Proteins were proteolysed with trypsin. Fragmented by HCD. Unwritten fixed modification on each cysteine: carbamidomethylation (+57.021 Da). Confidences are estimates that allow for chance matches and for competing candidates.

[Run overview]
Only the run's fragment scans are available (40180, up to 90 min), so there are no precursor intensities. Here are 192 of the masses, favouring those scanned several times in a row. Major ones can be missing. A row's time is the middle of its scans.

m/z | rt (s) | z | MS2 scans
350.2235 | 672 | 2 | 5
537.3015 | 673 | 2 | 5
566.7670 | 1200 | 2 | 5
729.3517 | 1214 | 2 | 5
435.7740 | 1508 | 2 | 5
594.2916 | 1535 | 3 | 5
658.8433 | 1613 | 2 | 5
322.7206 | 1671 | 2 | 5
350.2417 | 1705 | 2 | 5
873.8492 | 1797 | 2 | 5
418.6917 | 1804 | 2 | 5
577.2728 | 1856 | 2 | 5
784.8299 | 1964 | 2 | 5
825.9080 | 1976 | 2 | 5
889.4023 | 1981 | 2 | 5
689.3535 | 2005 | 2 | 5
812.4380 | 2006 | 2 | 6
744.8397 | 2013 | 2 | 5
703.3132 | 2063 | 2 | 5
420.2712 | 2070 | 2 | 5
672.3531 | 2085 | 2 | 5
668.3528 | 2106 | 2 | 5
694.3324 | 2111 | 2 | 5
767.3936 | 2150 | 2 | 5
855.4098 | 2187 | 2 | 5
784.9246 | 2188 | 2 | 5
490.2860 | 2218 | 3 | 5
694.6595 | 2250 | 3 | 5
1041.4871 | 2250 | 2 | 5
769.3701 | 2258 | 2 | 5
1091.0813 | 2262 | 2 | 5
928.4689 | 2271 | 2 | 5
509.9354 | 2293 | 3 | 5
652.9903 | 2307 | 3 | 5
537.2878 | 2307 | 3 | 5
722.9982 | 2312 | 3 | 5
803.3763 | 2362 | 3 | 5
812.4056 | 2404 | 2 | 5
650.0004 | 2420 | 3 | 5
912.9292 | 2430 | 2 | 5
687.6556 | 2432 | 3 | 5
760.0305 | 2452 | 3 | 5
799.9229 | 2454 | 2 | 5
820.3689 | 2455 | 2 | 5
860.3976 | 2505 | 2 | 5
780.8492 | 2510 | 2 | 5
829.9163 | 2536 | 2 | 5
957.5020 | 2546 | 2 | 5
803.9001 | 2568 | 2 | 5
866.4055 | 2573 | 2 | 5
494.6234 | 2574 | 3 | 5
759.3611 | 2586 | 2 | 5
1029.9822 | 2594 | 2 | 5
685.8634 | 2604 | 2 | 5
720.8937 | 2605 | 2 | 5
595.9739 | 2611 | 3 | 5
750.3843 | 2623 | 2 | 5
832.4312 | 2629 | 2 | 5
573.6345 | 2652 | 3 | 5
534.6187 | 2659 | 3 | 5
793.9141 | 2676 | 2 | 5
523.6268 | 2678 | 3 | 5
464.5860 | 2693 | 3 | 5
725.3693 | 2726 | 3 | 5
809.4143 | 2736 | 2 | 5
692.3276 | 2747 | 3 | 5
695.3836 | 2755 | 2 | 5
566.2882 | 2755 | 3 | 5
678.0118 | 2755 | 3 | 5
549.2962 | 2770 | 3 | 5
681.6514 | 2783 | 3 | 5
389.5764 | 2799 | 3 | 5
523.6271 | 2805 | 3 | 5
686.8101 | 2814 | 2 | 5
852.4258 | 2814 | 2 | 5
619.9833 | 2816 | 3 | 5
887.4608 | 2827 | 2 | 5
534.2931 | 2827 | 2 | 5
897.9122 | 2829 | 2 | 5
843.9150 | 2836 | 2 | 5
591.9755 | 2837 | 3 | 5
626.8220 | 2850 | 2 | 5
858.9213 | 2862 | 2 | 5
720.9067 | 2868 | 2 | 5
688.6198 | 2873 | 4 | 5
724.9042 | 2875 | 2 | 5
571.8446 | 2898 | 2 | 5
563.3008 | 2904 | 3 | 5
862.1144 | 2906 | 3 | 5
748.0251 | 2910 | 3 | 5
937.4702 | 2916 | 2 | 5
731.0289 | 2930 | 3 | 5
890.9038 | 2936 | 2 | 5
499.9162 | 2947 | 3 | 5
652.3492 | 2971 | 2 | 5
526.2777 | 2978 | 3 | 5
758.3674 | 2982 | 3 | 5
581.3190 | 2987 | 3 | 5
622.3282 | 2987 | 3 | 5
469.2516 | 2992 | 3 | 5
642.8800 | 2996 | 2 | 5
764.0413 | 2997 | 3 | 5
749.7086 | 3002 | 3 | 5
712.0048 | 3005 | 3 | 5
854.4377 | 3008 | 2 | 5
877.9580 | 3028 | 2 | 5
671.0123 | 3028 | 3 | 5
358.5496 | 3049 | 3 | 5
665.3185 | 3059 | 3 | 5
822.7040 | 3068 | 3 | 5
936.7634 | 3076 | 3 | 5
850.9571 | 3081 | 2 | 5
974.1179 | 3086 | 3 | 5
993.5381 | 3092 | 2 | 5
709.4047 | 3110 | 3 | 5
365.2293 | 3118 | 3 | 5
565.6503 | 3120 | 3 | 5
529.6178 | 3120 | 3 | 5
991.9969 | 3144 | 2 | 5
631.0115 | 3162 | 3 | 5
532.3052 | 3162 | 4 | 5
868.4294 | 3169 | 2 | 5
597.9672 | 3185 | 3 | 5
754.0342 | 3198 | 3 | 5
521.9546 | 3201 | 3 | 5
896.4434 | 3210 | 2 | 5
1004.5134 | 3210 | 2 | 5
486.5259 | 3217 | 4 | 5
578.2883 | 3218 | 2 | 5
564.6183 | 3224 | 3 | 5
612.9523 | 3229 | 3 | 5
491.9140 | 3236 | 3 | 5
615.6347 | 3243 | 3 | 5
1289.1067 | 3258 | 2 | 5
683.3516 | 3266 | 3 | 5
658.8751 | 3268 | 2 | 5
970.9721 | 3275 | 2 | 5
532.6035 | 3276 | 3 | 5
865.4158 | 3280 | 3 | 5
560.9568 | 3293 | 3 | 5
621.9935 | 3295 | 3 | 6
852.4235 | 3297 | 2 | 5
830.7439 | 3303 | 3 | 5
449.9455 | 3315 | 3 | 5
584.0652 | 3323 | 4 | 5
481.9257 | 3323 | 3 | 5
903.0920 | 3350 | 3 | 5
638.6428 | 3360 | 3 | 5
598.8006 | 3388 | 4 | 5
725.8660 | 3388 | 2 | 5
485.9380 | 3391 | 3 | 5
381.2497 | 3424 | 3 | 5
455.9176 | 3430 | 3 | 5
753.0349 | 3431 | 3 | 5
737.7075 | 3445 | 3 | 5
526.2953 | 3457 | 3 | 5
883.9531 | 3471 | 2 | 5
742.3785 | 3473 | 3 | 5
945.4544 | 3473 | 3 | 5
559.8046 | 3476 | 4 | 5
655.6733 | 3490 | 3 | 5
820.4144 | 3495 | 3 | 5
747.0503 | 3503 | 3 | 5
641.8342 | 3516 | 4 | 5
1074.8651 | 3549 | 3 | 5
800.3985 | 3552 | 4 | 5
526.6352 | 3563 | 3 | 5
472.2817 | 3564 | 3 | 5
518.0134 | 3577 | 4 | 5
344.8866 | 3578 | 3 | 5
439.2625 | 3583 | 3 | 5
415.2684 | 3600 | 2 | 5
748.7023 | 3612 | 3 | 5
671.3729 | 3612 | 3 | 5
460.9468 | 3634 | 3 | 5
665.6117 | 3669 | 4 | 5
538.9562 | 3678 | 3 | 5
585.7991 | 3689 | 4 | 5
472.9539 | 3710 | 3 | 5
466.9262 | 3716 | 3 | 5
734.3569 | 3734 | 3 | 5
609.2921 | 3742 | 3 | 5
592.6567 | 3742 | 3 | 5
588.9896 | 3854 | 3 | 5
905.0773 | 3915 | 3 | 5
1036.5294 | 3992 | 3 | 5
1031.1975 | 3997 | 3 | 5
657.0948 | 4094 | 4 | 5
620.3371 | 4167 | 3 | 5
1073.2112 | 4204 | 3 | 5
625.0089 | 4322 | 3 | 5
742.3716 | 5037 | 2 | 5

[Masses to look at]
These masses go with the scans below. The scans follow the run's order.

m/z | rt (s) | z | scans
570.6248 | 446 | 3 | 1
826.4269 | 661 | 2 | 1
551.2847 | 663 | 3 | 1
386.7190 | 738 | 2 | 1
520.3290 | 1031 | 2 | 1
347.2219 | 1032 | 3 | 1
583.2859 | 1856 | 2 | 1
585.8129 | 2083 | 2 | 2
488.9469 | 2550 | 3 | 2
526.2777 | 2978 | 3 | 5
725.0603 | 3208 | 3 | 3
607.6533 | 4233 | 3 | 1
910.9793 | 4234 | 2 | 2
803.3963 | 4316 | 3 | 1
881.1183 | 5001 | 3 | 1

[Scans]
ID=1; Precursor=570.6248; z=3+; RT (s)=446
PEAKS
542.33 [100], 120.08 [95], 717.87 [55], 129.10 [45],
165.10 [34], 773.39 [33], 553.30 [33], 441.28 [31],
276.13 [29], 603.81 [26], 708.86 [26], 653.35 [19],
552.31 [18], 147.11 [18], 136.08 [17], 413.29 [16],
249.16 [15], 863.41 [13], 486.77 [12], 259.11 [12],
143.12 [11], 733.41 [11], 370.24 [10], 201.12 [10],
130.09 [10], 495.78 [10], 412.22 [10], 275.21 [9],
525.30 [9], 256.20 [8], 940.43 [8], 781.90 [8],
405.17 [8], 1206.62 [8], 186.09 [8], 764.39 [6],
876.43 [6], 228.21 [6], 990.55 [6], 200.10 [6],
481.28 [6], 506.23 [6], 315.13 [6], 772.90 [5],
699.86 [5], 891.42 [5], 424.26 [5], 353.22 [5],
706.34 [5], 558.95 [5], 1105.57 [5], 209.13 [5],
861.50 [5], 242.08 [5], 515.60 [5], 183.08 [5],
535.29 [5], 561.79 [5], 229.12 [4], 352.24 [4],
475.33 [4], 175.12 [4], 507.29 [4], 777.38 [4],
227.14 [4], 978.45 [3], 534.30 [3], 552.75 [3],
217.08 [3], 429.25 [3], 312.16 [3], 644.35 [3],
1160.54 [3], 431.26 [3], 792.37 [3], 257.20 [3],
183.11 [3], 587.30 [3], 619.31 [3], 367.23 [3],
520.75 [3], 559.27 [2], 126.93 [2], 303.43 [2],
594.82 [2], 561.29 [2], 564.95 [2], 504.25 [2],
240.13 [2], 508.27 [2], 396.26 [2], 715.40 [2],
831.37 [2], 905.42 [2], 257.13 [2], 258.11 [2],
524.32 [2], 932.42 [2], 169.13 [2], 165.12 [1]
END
Proposed peptide: FQEVTDEKEETVKK
Confidence: 99%
Marked peaks: 120.08 [imm. F]; 129.10 [y1-H2O+]; 130.09 [y1-NH3+]; 147.11 [y1+]; 183.11 [int. VT-H2O]; 201.12 [int. VT]; 217.08 [int. TD]; 229.12 [int. EV]; 257.20 [y2-H2O+]; 258.11 [int. QE]; 259.11 [b2-NH3+]; 275.21 [y2+]; 276.13 [b2+]; 405.17 [b3+]; 431.26 [y7++]; 475.33 [y4+]; 486.77 [y8-H2O++]; 495.78 [y8++]; 504.25 [b4+]; 553.30 [y9++]; 564.95 [precursor-NH3+++]; 594.82 [y10-H2O++]; 603.81 [y10++]; 644.35 [y11-H2O++]; 653.35 [y11++]; 708.86 [y12-H2O++]; 715.40 [y6-H2O+]; 717.87 [y12++]; 733.41 [y6+]; 772.90 [y13-H2O++]; 781.90 [y13++]; 861.50 [y7+]; 990.55 [y8+]; 1105.57 [y9+]; 1206.62 [y10+]

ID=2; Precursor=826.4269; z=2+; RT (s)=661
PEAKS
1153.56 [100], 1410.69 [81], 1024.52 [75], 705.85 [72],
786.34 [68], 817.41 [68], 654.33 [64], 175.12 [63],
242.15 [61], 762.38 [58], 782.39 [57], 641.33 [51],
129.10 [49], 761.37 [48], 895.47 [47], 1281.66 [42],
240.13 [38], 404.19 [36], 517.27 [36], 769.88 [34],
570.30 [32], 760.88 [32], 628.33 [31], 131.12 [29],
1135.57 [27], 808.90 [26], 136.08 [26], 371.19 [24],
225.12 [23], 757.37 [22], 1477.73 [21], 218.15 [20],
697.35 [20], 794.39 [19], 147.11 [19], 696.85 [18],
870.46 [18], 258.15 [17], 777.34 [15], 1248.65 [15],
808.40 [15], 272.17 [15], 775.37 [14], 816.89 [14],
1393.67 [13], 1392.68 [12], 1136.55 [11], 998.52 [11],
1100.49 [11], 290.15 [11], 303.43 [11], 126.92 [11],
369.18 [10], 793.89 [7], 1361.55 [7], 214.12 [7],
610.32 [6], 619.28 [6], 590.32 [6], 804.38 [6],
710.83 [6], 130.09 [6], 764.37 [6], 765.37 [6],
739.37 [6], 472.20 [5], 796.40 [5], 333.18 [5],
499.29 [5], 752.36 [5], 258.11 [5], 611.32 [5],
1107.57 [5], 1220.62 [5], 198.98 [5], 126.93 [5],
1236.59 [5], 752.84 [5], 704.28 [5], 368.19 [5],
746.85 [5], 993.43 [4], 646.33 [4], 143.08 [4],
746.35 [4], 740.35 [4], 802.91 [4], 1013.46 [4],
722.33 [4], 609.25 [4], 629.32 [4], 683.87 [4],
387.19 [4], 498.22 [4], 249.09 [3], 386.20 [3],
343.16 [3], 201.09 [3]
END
Proposed peptide: LQEKEELQHLNDR
Confidence: 50%
Not ruled out: IQEKEELQHLNDR - 50%
Marked peaks under the best match: 175.12 [y1+]; 225.12 [b2-NH3+]; 240.13 [int. EK-H2O]; 242.15 [b2+]; 258.11 [int. QE]; 258.15 [int. EK]; 290.15 [y2+]; 343.16 [int. LND]; 368.19 [int. QEK-H2O]; 369.18 [int. EKE-H2O]; 371.19 [b3+]; 386.20 [int. QEK]; 387.19 [int. EKE]; 404.19 [y3+]; 499.29 [b4+]; 517.27 [y4+]; 610.32 [b5-H2O+]; 628.33 [b5+]; 641.33 [y10++]; 654.33 [y5+]; 696.85 [y11-H2O++]; 697.35 [y11-NH3++]; 705.85 [y11++]; 739.37 [b12++]; 740.35 [b6-NH3+]; 757.37 [b6+]; 760.88 [y12-H2O++]; 761.37 [y12-NH3++]; 764.37 [y6-H2O+]; 765.37 [y6-NH3+]; 769.88 [y12++]; 782.39 [y6+]; 817.41 [precursor-H2O++]; 870.46 [b7+]; 895.47 [y7+]; 998.52 [b8+]; 1024.52 [y8+]; 1107.57 [a9+]; 1135.57 [b9+]; 1153.56 [y9+]; 1248.65 [b10+]; 1281.66 [y10+]; 1392.68 [y11-H2O+]; 1393.67 [y11-NH3+]; 1410.69 [y11+]; 1477.73 [b12+]

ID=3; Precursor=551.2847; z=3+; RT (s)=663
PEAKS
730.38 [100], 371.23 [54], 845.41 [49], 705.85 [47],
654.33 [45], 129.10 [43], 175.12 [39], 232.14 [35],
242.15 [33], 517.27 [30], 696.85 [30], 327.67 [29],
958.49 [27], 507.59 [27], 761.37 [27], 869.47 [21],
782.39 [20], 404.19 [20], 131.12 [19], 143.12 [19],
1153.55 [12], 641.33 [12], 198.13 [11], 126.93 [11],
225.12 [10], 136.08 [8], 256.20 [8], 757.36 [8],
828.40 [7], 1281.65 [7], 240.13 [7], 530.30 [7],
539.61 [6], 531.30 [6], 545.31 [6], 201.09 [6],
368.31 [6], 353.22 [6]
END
Proposed peptide: LQEKEELQHLNDR
Confidence: 50%
Not ruled out: IQEKEELQHLNDR - 50%
Marked peaks under the best match: 175.12 [y1+]; 225.12 [b2-NH3+]; 242.15 [b2+]; 327.67 [y5++]; 404.19 [y3+]; 517.27 [y4+]; 641.33 [y10++]; 654.33 [y5+]; 696.85 [y11-H2O++]; 705.85 [y11++]; 757.36 [b6+]; 761.37 [y12-NH3++]; 782.39 [y6+]; 1153.55 [y9+]; 1281.65 [y10+]

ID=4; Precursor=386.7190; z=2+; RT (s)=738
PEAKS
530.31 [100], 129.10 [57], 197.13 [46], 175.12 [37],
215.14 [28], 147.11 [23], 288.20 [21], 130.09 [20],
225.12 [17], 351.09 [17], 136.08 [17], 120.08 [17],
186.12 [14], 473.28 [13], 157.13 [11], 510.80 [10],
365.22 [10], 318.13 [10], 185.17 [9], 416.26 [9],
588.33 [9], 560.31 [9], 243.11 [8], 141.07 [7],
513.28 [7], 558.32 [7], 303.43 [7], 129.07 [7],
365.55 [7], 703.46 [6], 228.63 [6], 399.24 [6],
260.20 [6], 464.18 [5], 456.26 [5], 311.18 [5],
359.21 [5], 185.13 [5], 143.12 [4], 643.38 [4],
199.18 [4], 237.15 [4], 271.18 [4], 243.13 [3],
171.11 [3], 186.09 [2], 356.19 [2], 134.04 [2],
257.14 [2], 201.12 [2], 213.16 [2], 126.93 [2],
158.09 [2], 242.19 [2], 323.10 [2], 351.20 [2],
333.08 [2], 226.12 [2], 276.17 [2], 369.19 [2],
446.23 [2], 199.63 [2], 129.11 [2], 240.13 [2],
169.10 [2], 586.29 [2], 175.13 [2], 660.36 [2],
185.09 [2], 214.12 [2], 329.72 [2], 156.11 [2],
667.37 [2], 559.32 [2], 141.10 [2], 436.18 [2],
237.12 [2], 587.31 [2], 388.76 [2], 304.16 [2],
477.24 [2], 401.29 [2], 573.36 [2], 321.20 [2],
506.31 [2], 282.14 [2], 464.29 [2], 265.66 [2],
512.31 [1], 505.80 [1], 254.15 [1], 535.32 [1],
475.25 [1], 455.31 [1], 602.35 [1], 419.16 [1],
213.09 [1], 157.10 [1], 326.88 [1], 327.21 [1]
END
Proposed peptide: ELGGQLR
Confidence: 45%
Not ruled out: EIGGQLR - 45%
Marked peaks under the best match: 129.11 [imm. R]; 158.09 [y1-NH3+]; 175.12 [y1+]; 215.14 [a2+]; 225.12 [b2-H2O+]; 228.63 [y4-NH3++]; 237.15 [y4++]; 243.11 [int. GGQ]; 243.13 [b2+]; 257.14 [y5-NH3++]; 265.66 [y5++]; 271.18 [y2-NH3+]; 282.14 [b3-H2O+]; 288.20 [y2+]; 356.19 [int. LGGQ]; 399.24 [y3-NH3+]; 416.26 [y3+]; 456.26 [y4-NH3+]; 473.28 [y4+]; 513.28 [y5-NH3+]; 530.31 [y5+]; 643.38 [y6+]

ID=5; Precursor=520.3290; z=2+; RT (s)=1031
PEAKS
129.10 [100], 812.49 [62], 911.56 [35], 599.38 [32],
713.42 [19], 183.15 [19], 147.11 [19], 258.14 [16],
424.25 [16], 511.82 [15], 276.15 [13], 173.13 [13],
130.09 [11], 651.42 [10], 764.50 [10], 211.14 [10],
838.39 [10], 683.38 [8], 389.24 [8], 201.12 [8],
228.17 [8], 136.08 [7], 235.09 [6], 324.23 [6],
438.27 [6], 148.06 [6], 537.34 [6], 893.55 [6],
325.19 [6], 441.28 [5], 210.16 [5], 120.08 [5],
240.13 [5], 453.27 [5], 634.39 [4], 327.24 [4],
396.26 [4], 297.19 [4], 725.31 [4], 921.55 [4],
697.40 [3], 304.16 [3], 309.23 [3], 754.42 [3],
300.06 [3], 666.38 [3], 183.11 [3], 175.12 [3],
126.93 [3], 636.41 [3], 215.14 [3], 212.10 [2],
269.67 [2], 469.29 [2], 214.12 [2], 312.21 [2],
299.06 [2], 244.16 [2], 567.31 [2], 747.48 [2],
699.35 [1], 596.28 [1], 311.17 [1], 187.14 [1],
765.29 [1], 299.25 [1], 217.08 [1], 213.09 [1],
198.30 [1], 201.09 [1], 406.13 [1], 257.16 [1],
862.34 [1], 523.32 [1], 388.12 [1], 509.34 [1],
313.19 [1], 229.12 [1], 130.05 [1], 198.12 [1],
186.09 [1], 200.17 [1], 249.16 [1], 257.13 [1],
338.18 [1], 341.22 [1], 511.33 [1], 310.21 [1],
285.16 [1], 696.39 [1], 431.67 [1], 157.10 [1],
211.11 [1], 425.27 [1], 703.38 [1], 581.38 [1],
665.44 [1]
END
Proposed peptide: KVVNPLIEK
Confidence: 99%
Marked peaks: 129.10 [y1-H2O+]; 130.09 [y1-NH3+]; 147.11 [y1+]; 200.17 [a2+]; 210.16 [b2-H2O+]; 211.14 [b2-NH3+]; 212.10 [int. NP]; 214.12 [int. VN]; 228.17 [b2+]; 258.14 [y2-H2O+]; 269.67 [b5++]; 276.15 [y2+]; 299.25 [a3+]; 309.23 [b3-H2O+]; 310.21 [b3-NH3+]; 311.17 [int. VNP]; 313.19 [int. VVN]; 324.23 [int. PLI]; 325.19 [int. NPL]; 327.24 [b3+]; 389.24 [y3+]; 424.25 [b4-NH3+]; 438.27 [b8-H2O++]; 441.28 [b4+]; 453.27 [int. PLIE]; 511.82 [precursor-NH3++]; 599.38 [y5+]; 634.39 [b6-NH3+]; 651.42 [b6+]; 696.39 [y6-NH3+]; 713.42 [y6+]; 764.50 [b7+]; 812.49 [y7+]; 893.55 [b8+]; 911.56 [y8+]

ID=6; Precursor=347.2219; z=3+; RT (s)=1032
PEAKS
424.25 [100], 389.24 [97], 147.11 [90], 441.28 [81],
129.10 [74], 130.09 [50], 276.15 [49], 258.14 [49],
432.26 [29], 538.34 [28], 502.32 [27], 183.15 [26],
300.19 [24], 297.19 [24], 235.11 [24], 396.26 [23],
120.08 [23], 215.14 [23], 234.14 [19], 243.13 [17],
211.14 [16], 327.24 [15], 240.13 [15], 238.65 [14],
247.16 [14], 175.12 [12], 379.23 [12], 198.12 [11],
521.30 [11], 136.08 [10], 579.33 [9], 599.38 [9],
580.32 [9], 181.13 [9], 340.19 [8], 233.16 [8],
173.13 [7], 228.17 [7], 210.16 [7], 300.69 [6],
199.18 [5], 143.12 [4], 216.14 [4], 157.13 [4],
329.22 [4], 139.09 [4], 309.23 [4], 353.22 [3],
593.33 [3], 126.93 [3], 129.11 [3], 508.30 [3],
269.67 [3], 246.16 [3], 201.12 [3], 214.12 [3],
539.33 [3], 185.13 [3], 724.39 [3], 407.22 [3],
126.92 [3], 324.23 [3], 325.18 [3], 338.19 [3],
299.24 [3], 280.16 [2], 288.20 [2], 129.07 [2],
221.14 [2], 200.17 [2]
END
Same neutral mass as scan 5, in a different charge state and at about the same time. The peaks in common include that scan's b2+, b3+, b4+, b5++, y1+, y2+, y3+ and y5+.
Proposed peptide: KVVNPLIEK
Confidence: 99%
Marked peaks: 129.10 [y1-H2O+]; 130.09 [y1-NH3+]; 147.11 [y1+]; 200.17 [a2+]; 210.16 [b2-H2O+]; 211.14 [b2-NH3+]; 214.12 [int. VN]; 215.14 [int. IE-CO]; 221.14 [b4++]; 228.17 [b2+]; 243.13 [int. IE]; 258.14 [y2-H2O+]; 269.67 [b5++]; 276.15 [y2+]; 299.24 [a3+]; 300.19 [y5++]; 309.23 [b3-H2O+]; 324.23 [int. PLI]; 325.18 [int. NPL]; 327.24 [b3+]; 389.24 [y3+]; 424.25 [b4-NH3+]; 441.28 [b4+]; 502.32 [y4+]; 521.30 [b5-NH3+]; 538.34 [b5+]; 599.38 [y5+]

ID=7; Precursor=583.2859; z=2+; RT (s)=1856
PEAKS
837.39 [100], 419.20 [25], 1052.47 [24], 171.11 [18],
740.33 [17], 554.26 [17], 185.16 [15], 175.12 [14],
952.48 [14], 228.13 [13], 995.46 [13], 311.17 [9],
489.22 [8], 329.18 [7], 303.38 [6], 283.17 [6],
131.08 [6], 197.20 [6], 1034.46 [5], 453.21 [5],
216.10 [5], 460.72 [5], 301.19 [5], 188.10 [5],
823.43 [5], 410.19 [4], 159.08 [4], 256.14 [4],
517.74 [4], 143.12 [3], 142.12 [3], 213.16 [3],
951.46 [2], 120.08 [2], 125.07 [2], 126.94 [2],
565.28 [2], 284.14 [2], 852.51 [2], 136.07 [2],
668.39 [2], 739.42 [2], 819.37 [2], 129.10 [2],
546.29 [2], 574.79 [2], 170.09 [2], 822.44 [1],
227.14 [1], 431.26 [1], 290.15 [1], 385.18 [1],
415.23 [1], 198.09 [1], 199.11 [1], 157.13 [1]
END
Proposed peptide: LGGTPWTYDR
Confidence: 99%
Marked peaks: 131.08 [int. GT-CO]; 136.07 [imm. Y]; 143.12 [a2+]; 159.08 [int. GT]; 171.11 [b2+]; 175.12 [y1+]; 198.09 [int. GGT-H2O]; 199.11 [int. TP]; 216.10 [int. GGT]; 228.13 [b3+]; 256.14 [int. PW-CO]; 284.14 [int. PW]; 290.15 [y2+]; 301.19 [a4+]; 311.17 [b4-H2O+]; 329.18 [b4+]; 385.18 [int. TPW]; 410.19 [y6-H2O++]; 419.20 [y6++]; 453.21 [y3+]; 460.72 [y7-H2O++]; 489.22 [y8-H2O++]; 517.74 [y9-H2O++]; 554.26 [y4+]; 740.33 [y5+]; 819.37 [y6-H2O+]; 837.39 [y6+]; 995.46 [y8+]; 1034.46 [y9-H2O+]; 1052.47 [y9+]

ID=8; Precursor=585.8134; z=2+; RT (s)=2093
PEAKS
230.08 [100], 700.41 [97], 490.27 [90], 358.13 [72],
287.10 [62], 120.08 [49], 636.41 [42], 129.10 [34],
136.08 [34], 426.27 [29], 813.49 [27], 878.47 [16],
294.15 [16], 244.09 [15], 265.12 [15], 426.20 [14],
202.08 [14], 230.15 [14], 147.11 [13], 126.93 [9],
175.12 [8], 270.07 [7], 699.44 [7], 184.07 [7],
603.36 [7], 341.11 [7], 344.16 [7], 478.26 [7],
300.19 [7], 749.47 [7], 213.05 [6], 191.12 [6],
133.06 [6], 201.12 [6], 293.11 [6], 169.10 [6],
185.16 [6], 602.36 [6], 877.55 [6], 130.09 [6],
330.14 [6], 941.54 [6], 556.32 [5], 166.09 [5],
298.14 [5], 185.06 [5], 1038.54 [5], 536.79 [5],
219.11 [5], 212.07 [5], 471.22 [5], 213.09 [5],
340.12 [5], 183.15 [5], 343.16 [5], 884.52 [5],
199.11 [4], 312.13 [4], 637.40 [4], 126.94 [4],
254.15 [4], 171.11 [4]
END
Proposed peptide: NDGALPLPVM[+15.9949]K
Confidence: 99%
Marked peaks: 129.10 [y1-H2O+]; 130.09 [y1-NH3+]; 147.11 [y1+]; 202.08 [a2+]; 212.07 [b2-H2O+]; 213.05 [b2-NH3+]; 230.08 [b2+]; 230.15 [y2-CH4SO+]; 244.09 [int. DGA]; 270.07 [b3-NH3+]; 287.10 [b3+]; 294.15 [y2+]; 330.14 [a4+]; 340.12 [b4-H2O+]; 341.11 [b4-NH3+]; 344.16 [int. PVM[+15.9949]]; 358.13 [b4+]; 426.27 [y4-CH4SO+]; 471.22 [b5+]; 490.27 [y4+]; 603.36 [y5+]; 636.41 [y6-CH4SO+]; 700.41 [y6+]; 813.49 [y7+]; 877.55 [y9-CH4SO+]; 884.52 [y8+]; 941.54 [y9+]

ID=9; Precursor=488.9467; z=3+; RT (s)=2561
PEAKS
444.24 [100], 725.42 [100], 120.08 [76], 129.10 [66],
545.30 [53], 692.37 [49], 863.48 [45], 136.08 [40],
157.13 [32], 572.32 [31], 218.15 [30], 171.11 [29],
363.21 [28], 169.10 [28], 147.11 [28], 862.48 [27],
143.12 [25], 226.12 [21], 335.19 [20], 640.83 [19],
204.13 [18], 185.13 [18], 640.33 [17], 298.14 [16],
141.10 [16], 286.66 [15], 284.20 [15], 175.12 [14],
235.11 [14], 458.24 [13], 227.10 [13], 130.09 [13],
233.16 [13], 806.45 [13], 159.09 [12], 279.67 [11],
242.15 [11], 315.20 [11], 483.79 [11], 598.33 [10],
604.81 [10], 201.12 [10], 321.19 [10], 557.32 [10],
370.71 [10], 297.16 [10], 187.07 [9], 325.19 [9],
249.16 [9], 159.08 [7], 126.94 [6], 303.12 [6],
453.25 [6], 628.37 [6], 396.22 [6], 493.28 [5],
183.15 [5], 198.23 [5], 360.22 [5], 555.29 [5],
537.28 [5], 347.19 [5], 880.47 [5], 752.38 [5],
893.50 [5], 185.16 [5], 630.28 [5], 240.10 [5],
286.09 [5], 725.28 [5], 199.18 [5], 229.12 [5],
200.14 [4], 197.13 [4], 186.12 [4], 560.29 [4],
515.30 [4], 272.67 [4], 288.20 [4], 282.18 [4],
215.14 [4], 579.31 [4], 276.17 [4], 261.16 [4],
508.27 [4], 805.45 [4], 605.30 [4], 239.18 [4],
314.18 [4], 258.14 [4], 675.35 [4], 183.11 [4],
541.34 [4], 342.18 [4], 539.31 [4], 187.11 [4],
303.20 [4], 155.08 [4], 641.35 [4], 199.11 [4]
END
Proposed peptide: FKAPQPAPAIPEAK
Confidence: 99%
Marked peaks: 120.08 [imm. F]; 129.10 [y1-H2O+]; 130.09 [y1-NH3+]; 147.11 [y1+]; 200.14 [y2-H2O+]; 201.12 [y2-NH3+]; 218.15 [y2+]; 276.17 [b2+]; 282.18 [int. PAI]; 286.66 [b5++]; 297.16 [int. APQ]; 298.14 [int. PEA]; 335.19 [b6++]; 347.19 [y3+]; 363.21 [y7++]; 370.71 [b7++]; 444.24 [y4+]; 508.27 [int. PAIPE]; 555.29 [b5-NH3+]; 557.32 [y5+]; 572.32 [b5+]; 579.31 [int. PAIPEA]; 628.37 [y6+]; 725.42 [y7+]; 893.50 [y9+]

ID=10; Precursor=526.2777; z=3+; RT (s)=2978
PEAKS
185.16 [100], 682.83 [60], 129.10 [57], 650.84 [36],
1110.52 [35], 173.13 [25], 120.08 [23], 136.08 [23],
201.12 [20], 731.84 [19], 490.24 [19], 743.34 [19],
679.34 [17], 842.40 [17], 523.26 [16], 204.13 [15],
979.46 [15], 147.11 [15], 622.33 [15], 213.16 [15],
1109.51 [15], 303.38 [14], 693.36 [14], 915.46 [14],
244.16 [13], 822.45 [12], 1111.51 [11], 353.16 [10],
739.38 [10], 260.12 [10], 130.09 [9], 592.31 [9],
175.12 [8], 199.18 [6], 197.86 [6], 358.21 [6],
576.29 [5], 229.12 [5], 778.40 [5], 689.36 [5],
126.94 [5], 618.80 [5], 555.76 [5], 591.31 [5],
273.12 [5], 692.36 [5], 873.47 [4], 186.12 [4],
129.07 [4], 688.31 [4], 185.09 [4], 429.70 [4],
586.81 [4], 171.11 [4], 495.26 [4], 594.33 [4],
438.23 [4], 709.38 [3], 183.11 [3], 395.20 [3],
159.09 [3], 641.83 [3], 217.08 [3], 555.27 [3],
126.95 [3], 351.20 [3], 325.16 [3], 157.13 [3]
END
Proposed peptide: VIGASGIHVGTM[+15.9949]SFGK
Confidence: 99%
Marked peaks: 120.08 [imm. F]; 129.10 [y1-H2O+]; 130.09 [y1-NH3+]; 147.11 [y1+]; 185.16 [a2+]; 186.12 [y2-H2O+]; 204.13 [y2+]; 213.16 [b2+]; 273.12 [int. GASG]; 351.20 [y3+]; 395.20 [int. SGIH]; 438.23 [y4+]; 490.24 [y9++]; 586.81 [y12-CH4SO++]; 618.80 [y12++]; 650.84 [y14-CH4SO++]; 679.34 [y7-CH4SO+]; 682.83 [y14++]; 739.38 [y15++]; 743.34 [y7+]; 842.40 [y8+]; 915.46 [y9-CH4SO+]; 979.46 [y9+]

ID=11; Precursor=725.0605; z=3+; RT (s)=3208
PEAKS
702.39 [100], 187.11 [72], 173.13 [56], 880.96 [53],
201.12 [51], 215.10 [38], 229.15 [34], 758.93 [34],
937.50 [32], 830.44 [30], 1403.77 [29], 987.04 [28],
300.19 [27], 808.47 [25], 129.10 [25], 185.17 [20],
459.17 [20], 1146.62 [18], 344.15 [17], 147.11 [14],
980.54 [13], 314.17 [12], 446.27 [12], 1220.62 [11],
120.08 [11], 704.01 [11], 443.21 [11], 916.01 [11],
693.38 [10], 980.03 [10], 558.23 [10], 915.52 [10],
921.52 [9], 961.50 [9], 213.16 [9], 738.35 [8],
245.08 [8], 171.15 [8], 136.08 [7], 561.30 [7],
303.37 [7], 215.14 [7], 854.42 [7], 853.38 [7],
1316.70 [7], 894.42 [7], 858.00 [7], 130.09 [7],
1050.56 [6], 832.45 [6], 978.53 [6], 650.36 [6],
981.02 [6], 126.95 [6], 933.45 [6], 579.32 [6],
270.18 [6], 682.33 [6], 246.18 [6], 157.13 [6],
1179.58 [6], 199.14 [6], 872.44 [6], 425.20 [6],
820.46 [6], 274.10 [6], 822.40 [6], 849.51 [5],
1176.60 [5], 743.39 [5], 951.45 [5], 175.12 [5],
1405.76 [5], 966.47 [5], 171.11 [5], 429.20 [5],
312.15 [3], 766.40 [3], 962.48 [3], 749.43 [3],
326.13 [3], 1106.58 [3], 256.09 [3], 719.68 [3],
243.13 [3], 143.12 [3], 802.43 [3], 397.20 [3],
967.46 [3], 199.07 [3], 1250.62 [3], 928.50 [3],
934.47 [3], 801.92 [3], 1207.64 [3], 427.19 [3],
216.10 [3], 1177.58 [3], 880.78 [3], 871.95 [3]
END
Proposed peptide: TVVITGANTGIGKETAVDLASR
Confidence: 90%
Marked peaks: 173.13 [a2+]; 175.12 [y1+]; 201.12 [b2+]; 300.19 [b3+]; 446.27 [y4+]; 561.30 [y5+]; 650.36 [y13-NH3++]; 766.40 [y15++]; 801.92 [y16++]; 802.43 [y16++ iso1]; 830.44 [y17++]; 832.45 [y8+]; 871.95 [y18-H2O++]; 872.44 [y18-NH3++]; 880.96 [y18++]; 928.50 [y19-H2O++]; 937.50 [y19++]; 961.50 [y9+]; 978.53 [y20-NH3++]; 987.04 [y20++]; 1146.62 [y11+]; 1316.70 [y13+]

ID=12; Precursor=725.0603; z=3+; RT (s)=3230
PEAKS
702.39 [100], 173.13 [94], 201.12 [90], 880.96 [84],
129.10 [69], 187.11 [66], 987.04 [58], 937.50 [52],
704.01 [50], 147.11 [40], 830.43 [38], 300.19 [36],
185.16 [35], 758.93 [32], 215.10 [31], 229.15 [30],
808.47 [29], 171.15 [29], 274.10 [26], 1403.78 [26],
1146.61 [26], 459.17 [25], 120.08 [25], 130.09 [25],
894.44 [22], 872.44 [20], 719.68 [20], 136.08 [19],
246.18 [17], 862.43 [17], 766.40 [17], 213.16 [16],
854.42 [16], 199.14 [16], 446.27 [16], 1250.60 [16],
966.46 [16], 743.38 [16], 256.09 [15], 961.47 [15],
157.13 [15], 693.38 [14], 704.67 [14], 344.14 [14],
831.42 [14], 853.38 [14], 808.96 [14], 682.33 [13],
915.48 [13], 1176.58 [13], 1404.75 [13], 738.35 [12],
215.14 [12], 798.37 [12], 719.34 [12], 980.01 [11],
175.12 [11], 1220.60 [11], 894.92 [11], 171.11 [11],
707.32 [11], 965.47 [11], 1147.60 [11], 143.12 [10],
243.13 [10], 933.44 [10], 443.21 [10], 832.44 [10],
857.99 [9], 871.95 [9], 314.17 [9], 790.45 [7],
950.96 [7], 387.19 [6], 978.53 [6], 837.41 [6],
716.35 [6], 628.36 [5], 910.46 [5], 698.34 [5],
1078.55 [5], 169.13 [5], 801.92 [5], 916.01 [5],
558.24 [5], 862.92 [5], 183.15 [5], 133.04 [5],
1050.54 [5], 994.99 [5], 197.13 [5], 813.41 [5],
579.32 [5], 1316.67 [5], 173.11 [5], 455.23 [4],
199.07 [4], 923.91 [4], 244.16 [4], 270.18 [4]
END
The same precursor as scan 11 and at about the same time. Shared peaks include scan 11's y8+, y11+, y15++, y16++, y17++, y18++, y19++ and y20++.
Proposed peptide: TVVITGANTGIGKETAVDLASR
Confidence: 90%
Marked peaks: 173.13 [a2+]; 175.12 [y1+]; 201.12 [b2+]; 300.19 [b3+]; 387.19 [int. TAVD]; 446.27 [y4+]; 766.40 [y15++]; 801.92 [y16++]; 830.43 [y17++]; 832.44 [y8+]; 871.95 [y18-H2O++]; 872.44 [y18-NH3++]; 880.96 [y18++]; 937.50 [y19++]; 978.53 [y20-NH3++]; 987.04 [y20++]; 1146.61 [y11+]

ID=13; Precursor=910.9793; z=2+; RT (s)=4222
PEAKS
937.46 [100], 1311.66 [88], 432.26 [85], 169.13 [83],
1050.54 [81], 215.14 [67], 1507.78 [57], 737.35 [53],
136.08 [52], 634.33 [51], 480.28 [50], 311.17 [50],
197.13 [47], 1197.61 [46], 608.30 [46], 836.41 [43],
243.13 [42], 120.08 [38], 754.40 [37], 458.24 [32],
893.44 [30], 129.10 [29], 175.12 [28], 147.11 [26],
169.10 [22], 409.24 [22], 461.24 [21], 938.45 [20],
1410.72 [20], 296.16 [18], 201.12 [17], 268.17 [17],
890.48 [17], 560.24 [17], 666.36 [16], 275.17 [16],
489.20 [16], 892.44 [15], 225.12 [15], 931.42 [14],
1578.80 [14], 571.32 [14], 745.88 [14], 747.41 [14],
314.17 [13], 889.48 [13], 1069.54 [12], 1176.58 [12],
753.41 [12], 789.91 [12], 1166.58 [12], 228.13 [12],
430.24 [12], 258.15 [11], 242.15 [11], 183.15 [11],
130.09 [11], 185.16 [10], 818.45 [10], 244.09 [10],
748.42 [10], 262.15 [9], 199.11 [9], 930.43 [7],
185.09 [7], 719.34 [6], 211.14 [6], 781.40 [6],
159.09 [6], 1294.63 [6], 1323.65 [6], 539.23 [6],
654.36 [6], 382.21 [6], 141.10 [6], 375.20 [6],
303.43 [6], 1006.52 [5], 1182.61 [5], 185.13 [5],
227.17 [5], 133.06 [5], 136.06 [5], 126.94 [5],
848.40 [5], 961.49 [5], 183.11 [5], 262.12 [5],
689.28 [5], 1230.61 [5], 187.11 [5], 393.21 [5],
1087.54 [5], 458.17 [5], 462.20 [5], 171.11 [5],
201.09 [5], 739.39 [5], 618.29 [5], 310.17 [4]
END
Proposed peptide: EIAPVNFLTVEFGEQK
Confidence: 99%
Marked peaks: 120.08 [imm. F]; 129.10 [y1-H2O+]; 130.09 [y1-NH3+]; 141.10 [int. AP-CO]; 147.11 [y1+]; 169.10 [int. AP]; 169.13 [int. PV-CO]; 183.11 [int. TV-H2O]; 185.13 [int. IA]; 197.13 [int. PV]; 201.12 [int. TV]; 215.14 [a2+]; 225.12 [b2-H2O+]; 243.13 [b2+]; 258.15 [y2-NH3+]; 262.12 [int. NF]; 268.17 [int. APV]; 275.17 [y2+]; 296.16 [b3-H2O+]; 311.17 [int. PVN]; 314.17 [b3+]; 375.20 [int. NFL]; 382.21 [int. APVN]; 393.21 [b4-H2O+]; 458.24 [int. PVNF]; 571.32 [int. PVNFL]; 608.30 [y5+]; 719.34 [y6-H2O+]; 737.35 [y6+]; 745.88 [y13-NH3++]; 754.40 [y13++]; 781.40 [y14-NH3++]; 789.91 [y14++]; 836.41 [y7+]; 937.46 [y8+]; 1050.54 [y9+]; 1197.61 [y10+]; 1294.63 [y11-NH3+]; 1311.66 [y11+]; 1410.72 [y12+]; 1507.78 [y13+]; 1578.80 [y14+]

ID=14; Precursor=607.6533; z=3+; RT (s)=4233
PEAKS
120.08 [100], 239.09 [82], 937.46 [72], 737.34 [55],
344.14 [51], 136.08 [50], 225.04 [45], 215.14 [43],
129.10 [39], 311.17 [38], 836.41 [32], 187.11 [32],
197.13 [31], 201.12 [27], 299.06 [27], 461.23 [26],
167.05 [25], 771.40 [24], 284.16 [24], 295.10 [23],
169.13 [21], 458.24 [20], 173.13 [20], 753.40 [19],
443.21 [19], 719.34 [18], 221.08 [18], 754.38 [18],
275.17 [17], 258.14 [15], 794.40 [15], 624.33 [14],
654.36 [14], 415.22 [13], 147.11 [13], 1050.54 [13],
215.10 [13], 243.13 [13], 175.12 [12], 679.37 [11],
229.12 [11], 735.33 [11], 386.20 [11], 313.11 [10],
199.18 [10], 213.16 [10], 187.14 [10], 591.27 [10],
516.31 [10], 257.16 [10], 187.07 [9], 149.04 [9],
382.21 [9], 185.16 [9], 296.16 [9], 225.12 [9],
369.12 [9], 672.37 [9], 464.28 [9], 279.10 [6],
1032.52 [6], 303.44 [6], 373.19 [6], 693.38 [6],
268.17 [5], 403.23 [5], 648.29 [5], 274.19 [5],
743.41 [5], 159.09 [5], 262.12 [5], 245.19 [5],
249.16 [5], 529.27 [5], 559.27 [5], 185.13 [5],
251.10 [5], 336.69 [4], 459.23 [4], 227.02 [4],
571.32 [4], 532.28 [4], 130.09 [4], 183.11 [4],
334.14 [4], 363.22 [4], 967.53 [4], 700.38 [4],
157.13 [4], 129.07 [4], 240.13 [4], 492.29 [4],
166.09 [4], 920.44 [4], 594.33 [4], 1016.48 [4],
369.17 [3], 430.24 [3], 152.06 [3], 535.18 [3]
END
The same neutral mass as scan 13, at another charge and at about the same time. The peaks in common include that scan's b2+, y1+, y2+, y6+, y7+, y8+, y9+ and y13++.
Proposed peptide: EIAPVNFLTVEFGEQK
Confidence: 99%
Marked peaks: 120.08 [imm. F]; 129.10 [y1-H2O+]; 130.09 [y1-NH3+]; 147.11 [y1+]; 215.14 [a2+]; 225.12 [b2-H2O+]; 243.13 [b2+]; 257.16 [y2-H2O+]; 258.14 [y2-NH3+]; 268.17 [int. APV]; 275.17 [y2+]; 296.16 [b3-H2O+]; 311.17 [int. PVN]; 334.14 [int. EFG]; 369.17 [y6++]; 382.21 [int. APVN]; 386.20 [y3-H2O+]; 458.24 [int. PVNF]; 461.23 [y4+]; 492.29 [b5-H2O+]; 571.32 [int. PVNFL]; 591.27 [y5-NH3+]; 624.33 [b6+]; 672.37 [int. PVNFLT]; 719.34 [y6-H2O+]; 737.34 [y6+]; 743.41 [a7+]; 753.40 [b7-H2O+]; 754.38 [y13++]; 771.40 [b7+]; 836.41 [y7+]; 920.44 [y8-NH3+]; 937.46 [y8+]; 967.53 [b9-H2O+]; 1032.52 [y9-H2O+]; 1050.54 [y9+]

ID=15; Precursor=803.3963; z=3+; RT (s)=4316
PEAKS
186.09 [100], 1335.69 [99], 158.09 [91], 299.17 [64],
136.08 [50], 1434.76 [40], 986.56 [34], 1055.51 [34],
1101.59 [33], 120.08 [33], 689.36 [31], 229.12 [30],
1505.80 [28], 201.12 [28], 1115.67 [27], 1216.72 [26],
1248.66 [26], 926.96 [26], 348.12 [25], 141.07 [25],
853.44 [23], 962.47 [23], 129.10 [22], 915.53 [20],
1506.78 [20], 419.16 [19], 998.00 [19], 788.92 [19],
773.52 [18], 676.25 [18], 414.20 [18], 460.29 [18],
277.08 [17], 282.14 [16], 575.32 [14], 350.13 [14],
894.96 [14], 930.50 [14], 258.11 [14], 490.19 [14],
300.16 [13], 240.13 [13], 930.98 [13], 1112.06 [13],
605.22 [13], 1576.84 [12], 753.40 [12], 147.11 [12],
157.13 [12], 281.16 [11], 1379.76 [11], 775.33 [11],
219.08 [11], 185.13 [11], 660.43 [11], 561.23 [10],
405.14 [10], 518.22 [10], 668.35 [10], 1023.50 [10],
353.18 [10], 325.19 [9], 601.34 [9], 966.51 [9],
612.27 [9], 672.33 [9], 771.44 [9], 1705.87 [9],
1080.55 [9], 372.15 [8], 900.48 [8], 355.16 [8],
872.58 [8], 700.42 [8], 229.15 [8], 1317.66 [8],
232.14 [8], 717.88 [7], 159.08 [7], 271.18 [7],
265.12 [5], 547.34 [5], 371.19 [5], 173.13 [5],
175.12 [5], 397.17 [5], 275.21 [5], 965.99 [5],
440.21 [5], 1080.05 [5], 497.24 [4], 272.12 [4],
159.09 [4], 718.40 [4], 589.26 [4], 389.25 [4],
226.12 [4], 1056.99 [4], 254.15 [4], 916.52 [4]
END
Proposed peptide: NALDAAM[+15.9949]EAAVSFDALLNDANKK
Confidence: 99%
Marked peaks: 120.08 [imm. F]; 129.10 [y1-H2O+]; 147.11 [y1+]; 157.13 [int. AL-CO]; 158.09 [a2+]; 185.13 [int. AL]; 186.09 [b2+]; 201.12 [int. LD-CO]; 219.08 [int. AM[+15.9949]]; 229.12 [int. LD]; 258.11 [int. DAA]; 271.18 [a3+]; 272.12 [int. EAA]; 275.21 [y2+]; 277.08 [int. M[+15.9949]E]; 281.16 [b3-H2O+]; 282.14 [b3-NH3+]; 299.17 [b3+]; 300.16 [int. ALD]; 348.12 [int. AM[+15.9949]E]; 350.13 [int. SFD]; 371.19 [int. ALDA]; 389.25 [y3+]; 397.17 [b4-NH3+]; 405.14 [int. DAAM[+15.9949]]; 414.20 [b4+]; 419.16 [int. AAM[+15.9949]E]; 460.29 [y4+]; 575.32 [y5+]; 668.35 [y12++]; 672.33 [y6-NH3+]; 689.36 [y6+]; 717.88 [y13++]; 753.40 [y14++]; 788.92 [y15++]; 853.44 [y16++]; 894.96 [y17-CH4SO++]; 915.53 [y8+]; 926.96 [y17++]; 962.47 [y18++]; 965.99 [y19-CH4SO++]; 986.56 [y9+]; 998.00 [y19++]; 1023.50 [y20-CH4SO++]; 1055.51 [y20++]; 1080.05 [y21-CH4SO++]; 1080.55 [y21-CH4SO++ iso1]; 1101.59 [y10+]; 1112.06 [y21++]; 1248.66 [y11+]; 1335.69 [y12+]; 1434.76 [y13+]; 1505.80 [y14+]; 1576.84 [y15+]; 1705.87 [y16+]

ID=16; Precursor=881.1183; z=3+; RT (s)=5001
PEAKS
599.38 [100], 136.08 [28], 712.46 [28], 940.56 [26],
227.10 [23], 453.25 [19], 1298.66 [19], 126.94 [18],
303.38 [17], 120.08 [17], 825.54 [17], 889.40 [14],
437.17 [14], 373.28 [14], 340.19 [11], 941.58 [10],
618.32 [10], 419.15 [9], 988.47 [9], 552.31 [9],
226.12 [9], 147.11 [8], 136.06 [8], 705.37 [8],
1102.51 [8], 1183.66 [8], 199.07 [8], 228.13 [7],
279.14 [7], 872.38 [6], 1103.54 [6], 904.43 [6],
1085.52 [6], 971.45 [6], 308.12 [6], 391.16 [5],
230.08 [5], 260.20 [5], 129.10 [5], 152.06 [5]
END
Proposed peptide: N[+0.9840]GYTPQNIVGGIQDNEDLLPELLK
Confidence: 90%
Marked peaks: 129.10 [y1-H2O+]; 136.08 [imm. Y]; 147.11 [y1+]; 226.12 [int. PQ]; 227.10 [int. PE]; 228.13 [int. NI]; 260.20 [y2+]; 308.12 [a3+]; 373.28 [y3+]; 419.15 [b4-H2O+]; 437.17 [b4+]; 453.25 [int. PQNI]; 552.31 [int. PQNIV]; 599.38 [y5+]; 705.37 [y12-NH3++]; 712.46 [y6+]; 825.54 [y7+]; 872.38 [b8-NH3+]; 889.40 [b8+]; 940.56 [y8+]; 971.45 [b9-NH3+]; 988.47 [b9+]; 1102.51 [b11+]; 1183.66 [y10+]; 1298.66 [y11+]

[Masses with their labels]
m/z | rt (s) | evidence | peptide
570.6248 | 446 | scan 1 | FQEVTDEKEETVKK
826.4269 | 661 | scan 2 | LQEKEELQHLNDR (I or L uncertain)
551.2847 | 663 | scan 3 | LQEKEELQHLNDR (I or L uncertain)
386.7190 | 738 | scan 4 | ELGGQLR (I or L uncertain)
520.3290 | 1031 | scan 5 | KVVNPLIEK
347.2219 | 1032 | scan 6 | KVVNPLIEK
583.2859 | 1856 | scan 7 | LGGTPWTYDR
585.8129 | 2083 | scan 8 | NDGALPLPVM[+15.9949]K
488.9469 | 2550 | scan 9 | FKAPQPAPAIPEAK
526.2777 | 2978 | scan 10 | VIGASGIHVGTM[+15.9949]SFGK
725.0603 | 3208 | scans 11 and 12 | TVVITGANTGIGKETAVDLASR
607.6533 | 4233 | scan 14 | EIAPVNFLTVEFGEQK
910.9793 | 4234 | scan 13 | EIAPVNFLTVEFGEQK
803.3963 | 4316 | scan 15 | NALDAAM[+15.9949]EAAVSFDALLNDANKK
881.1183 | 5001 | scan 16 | N[+0.9840]GYTPQNIVGGIQDNEDLLPELLK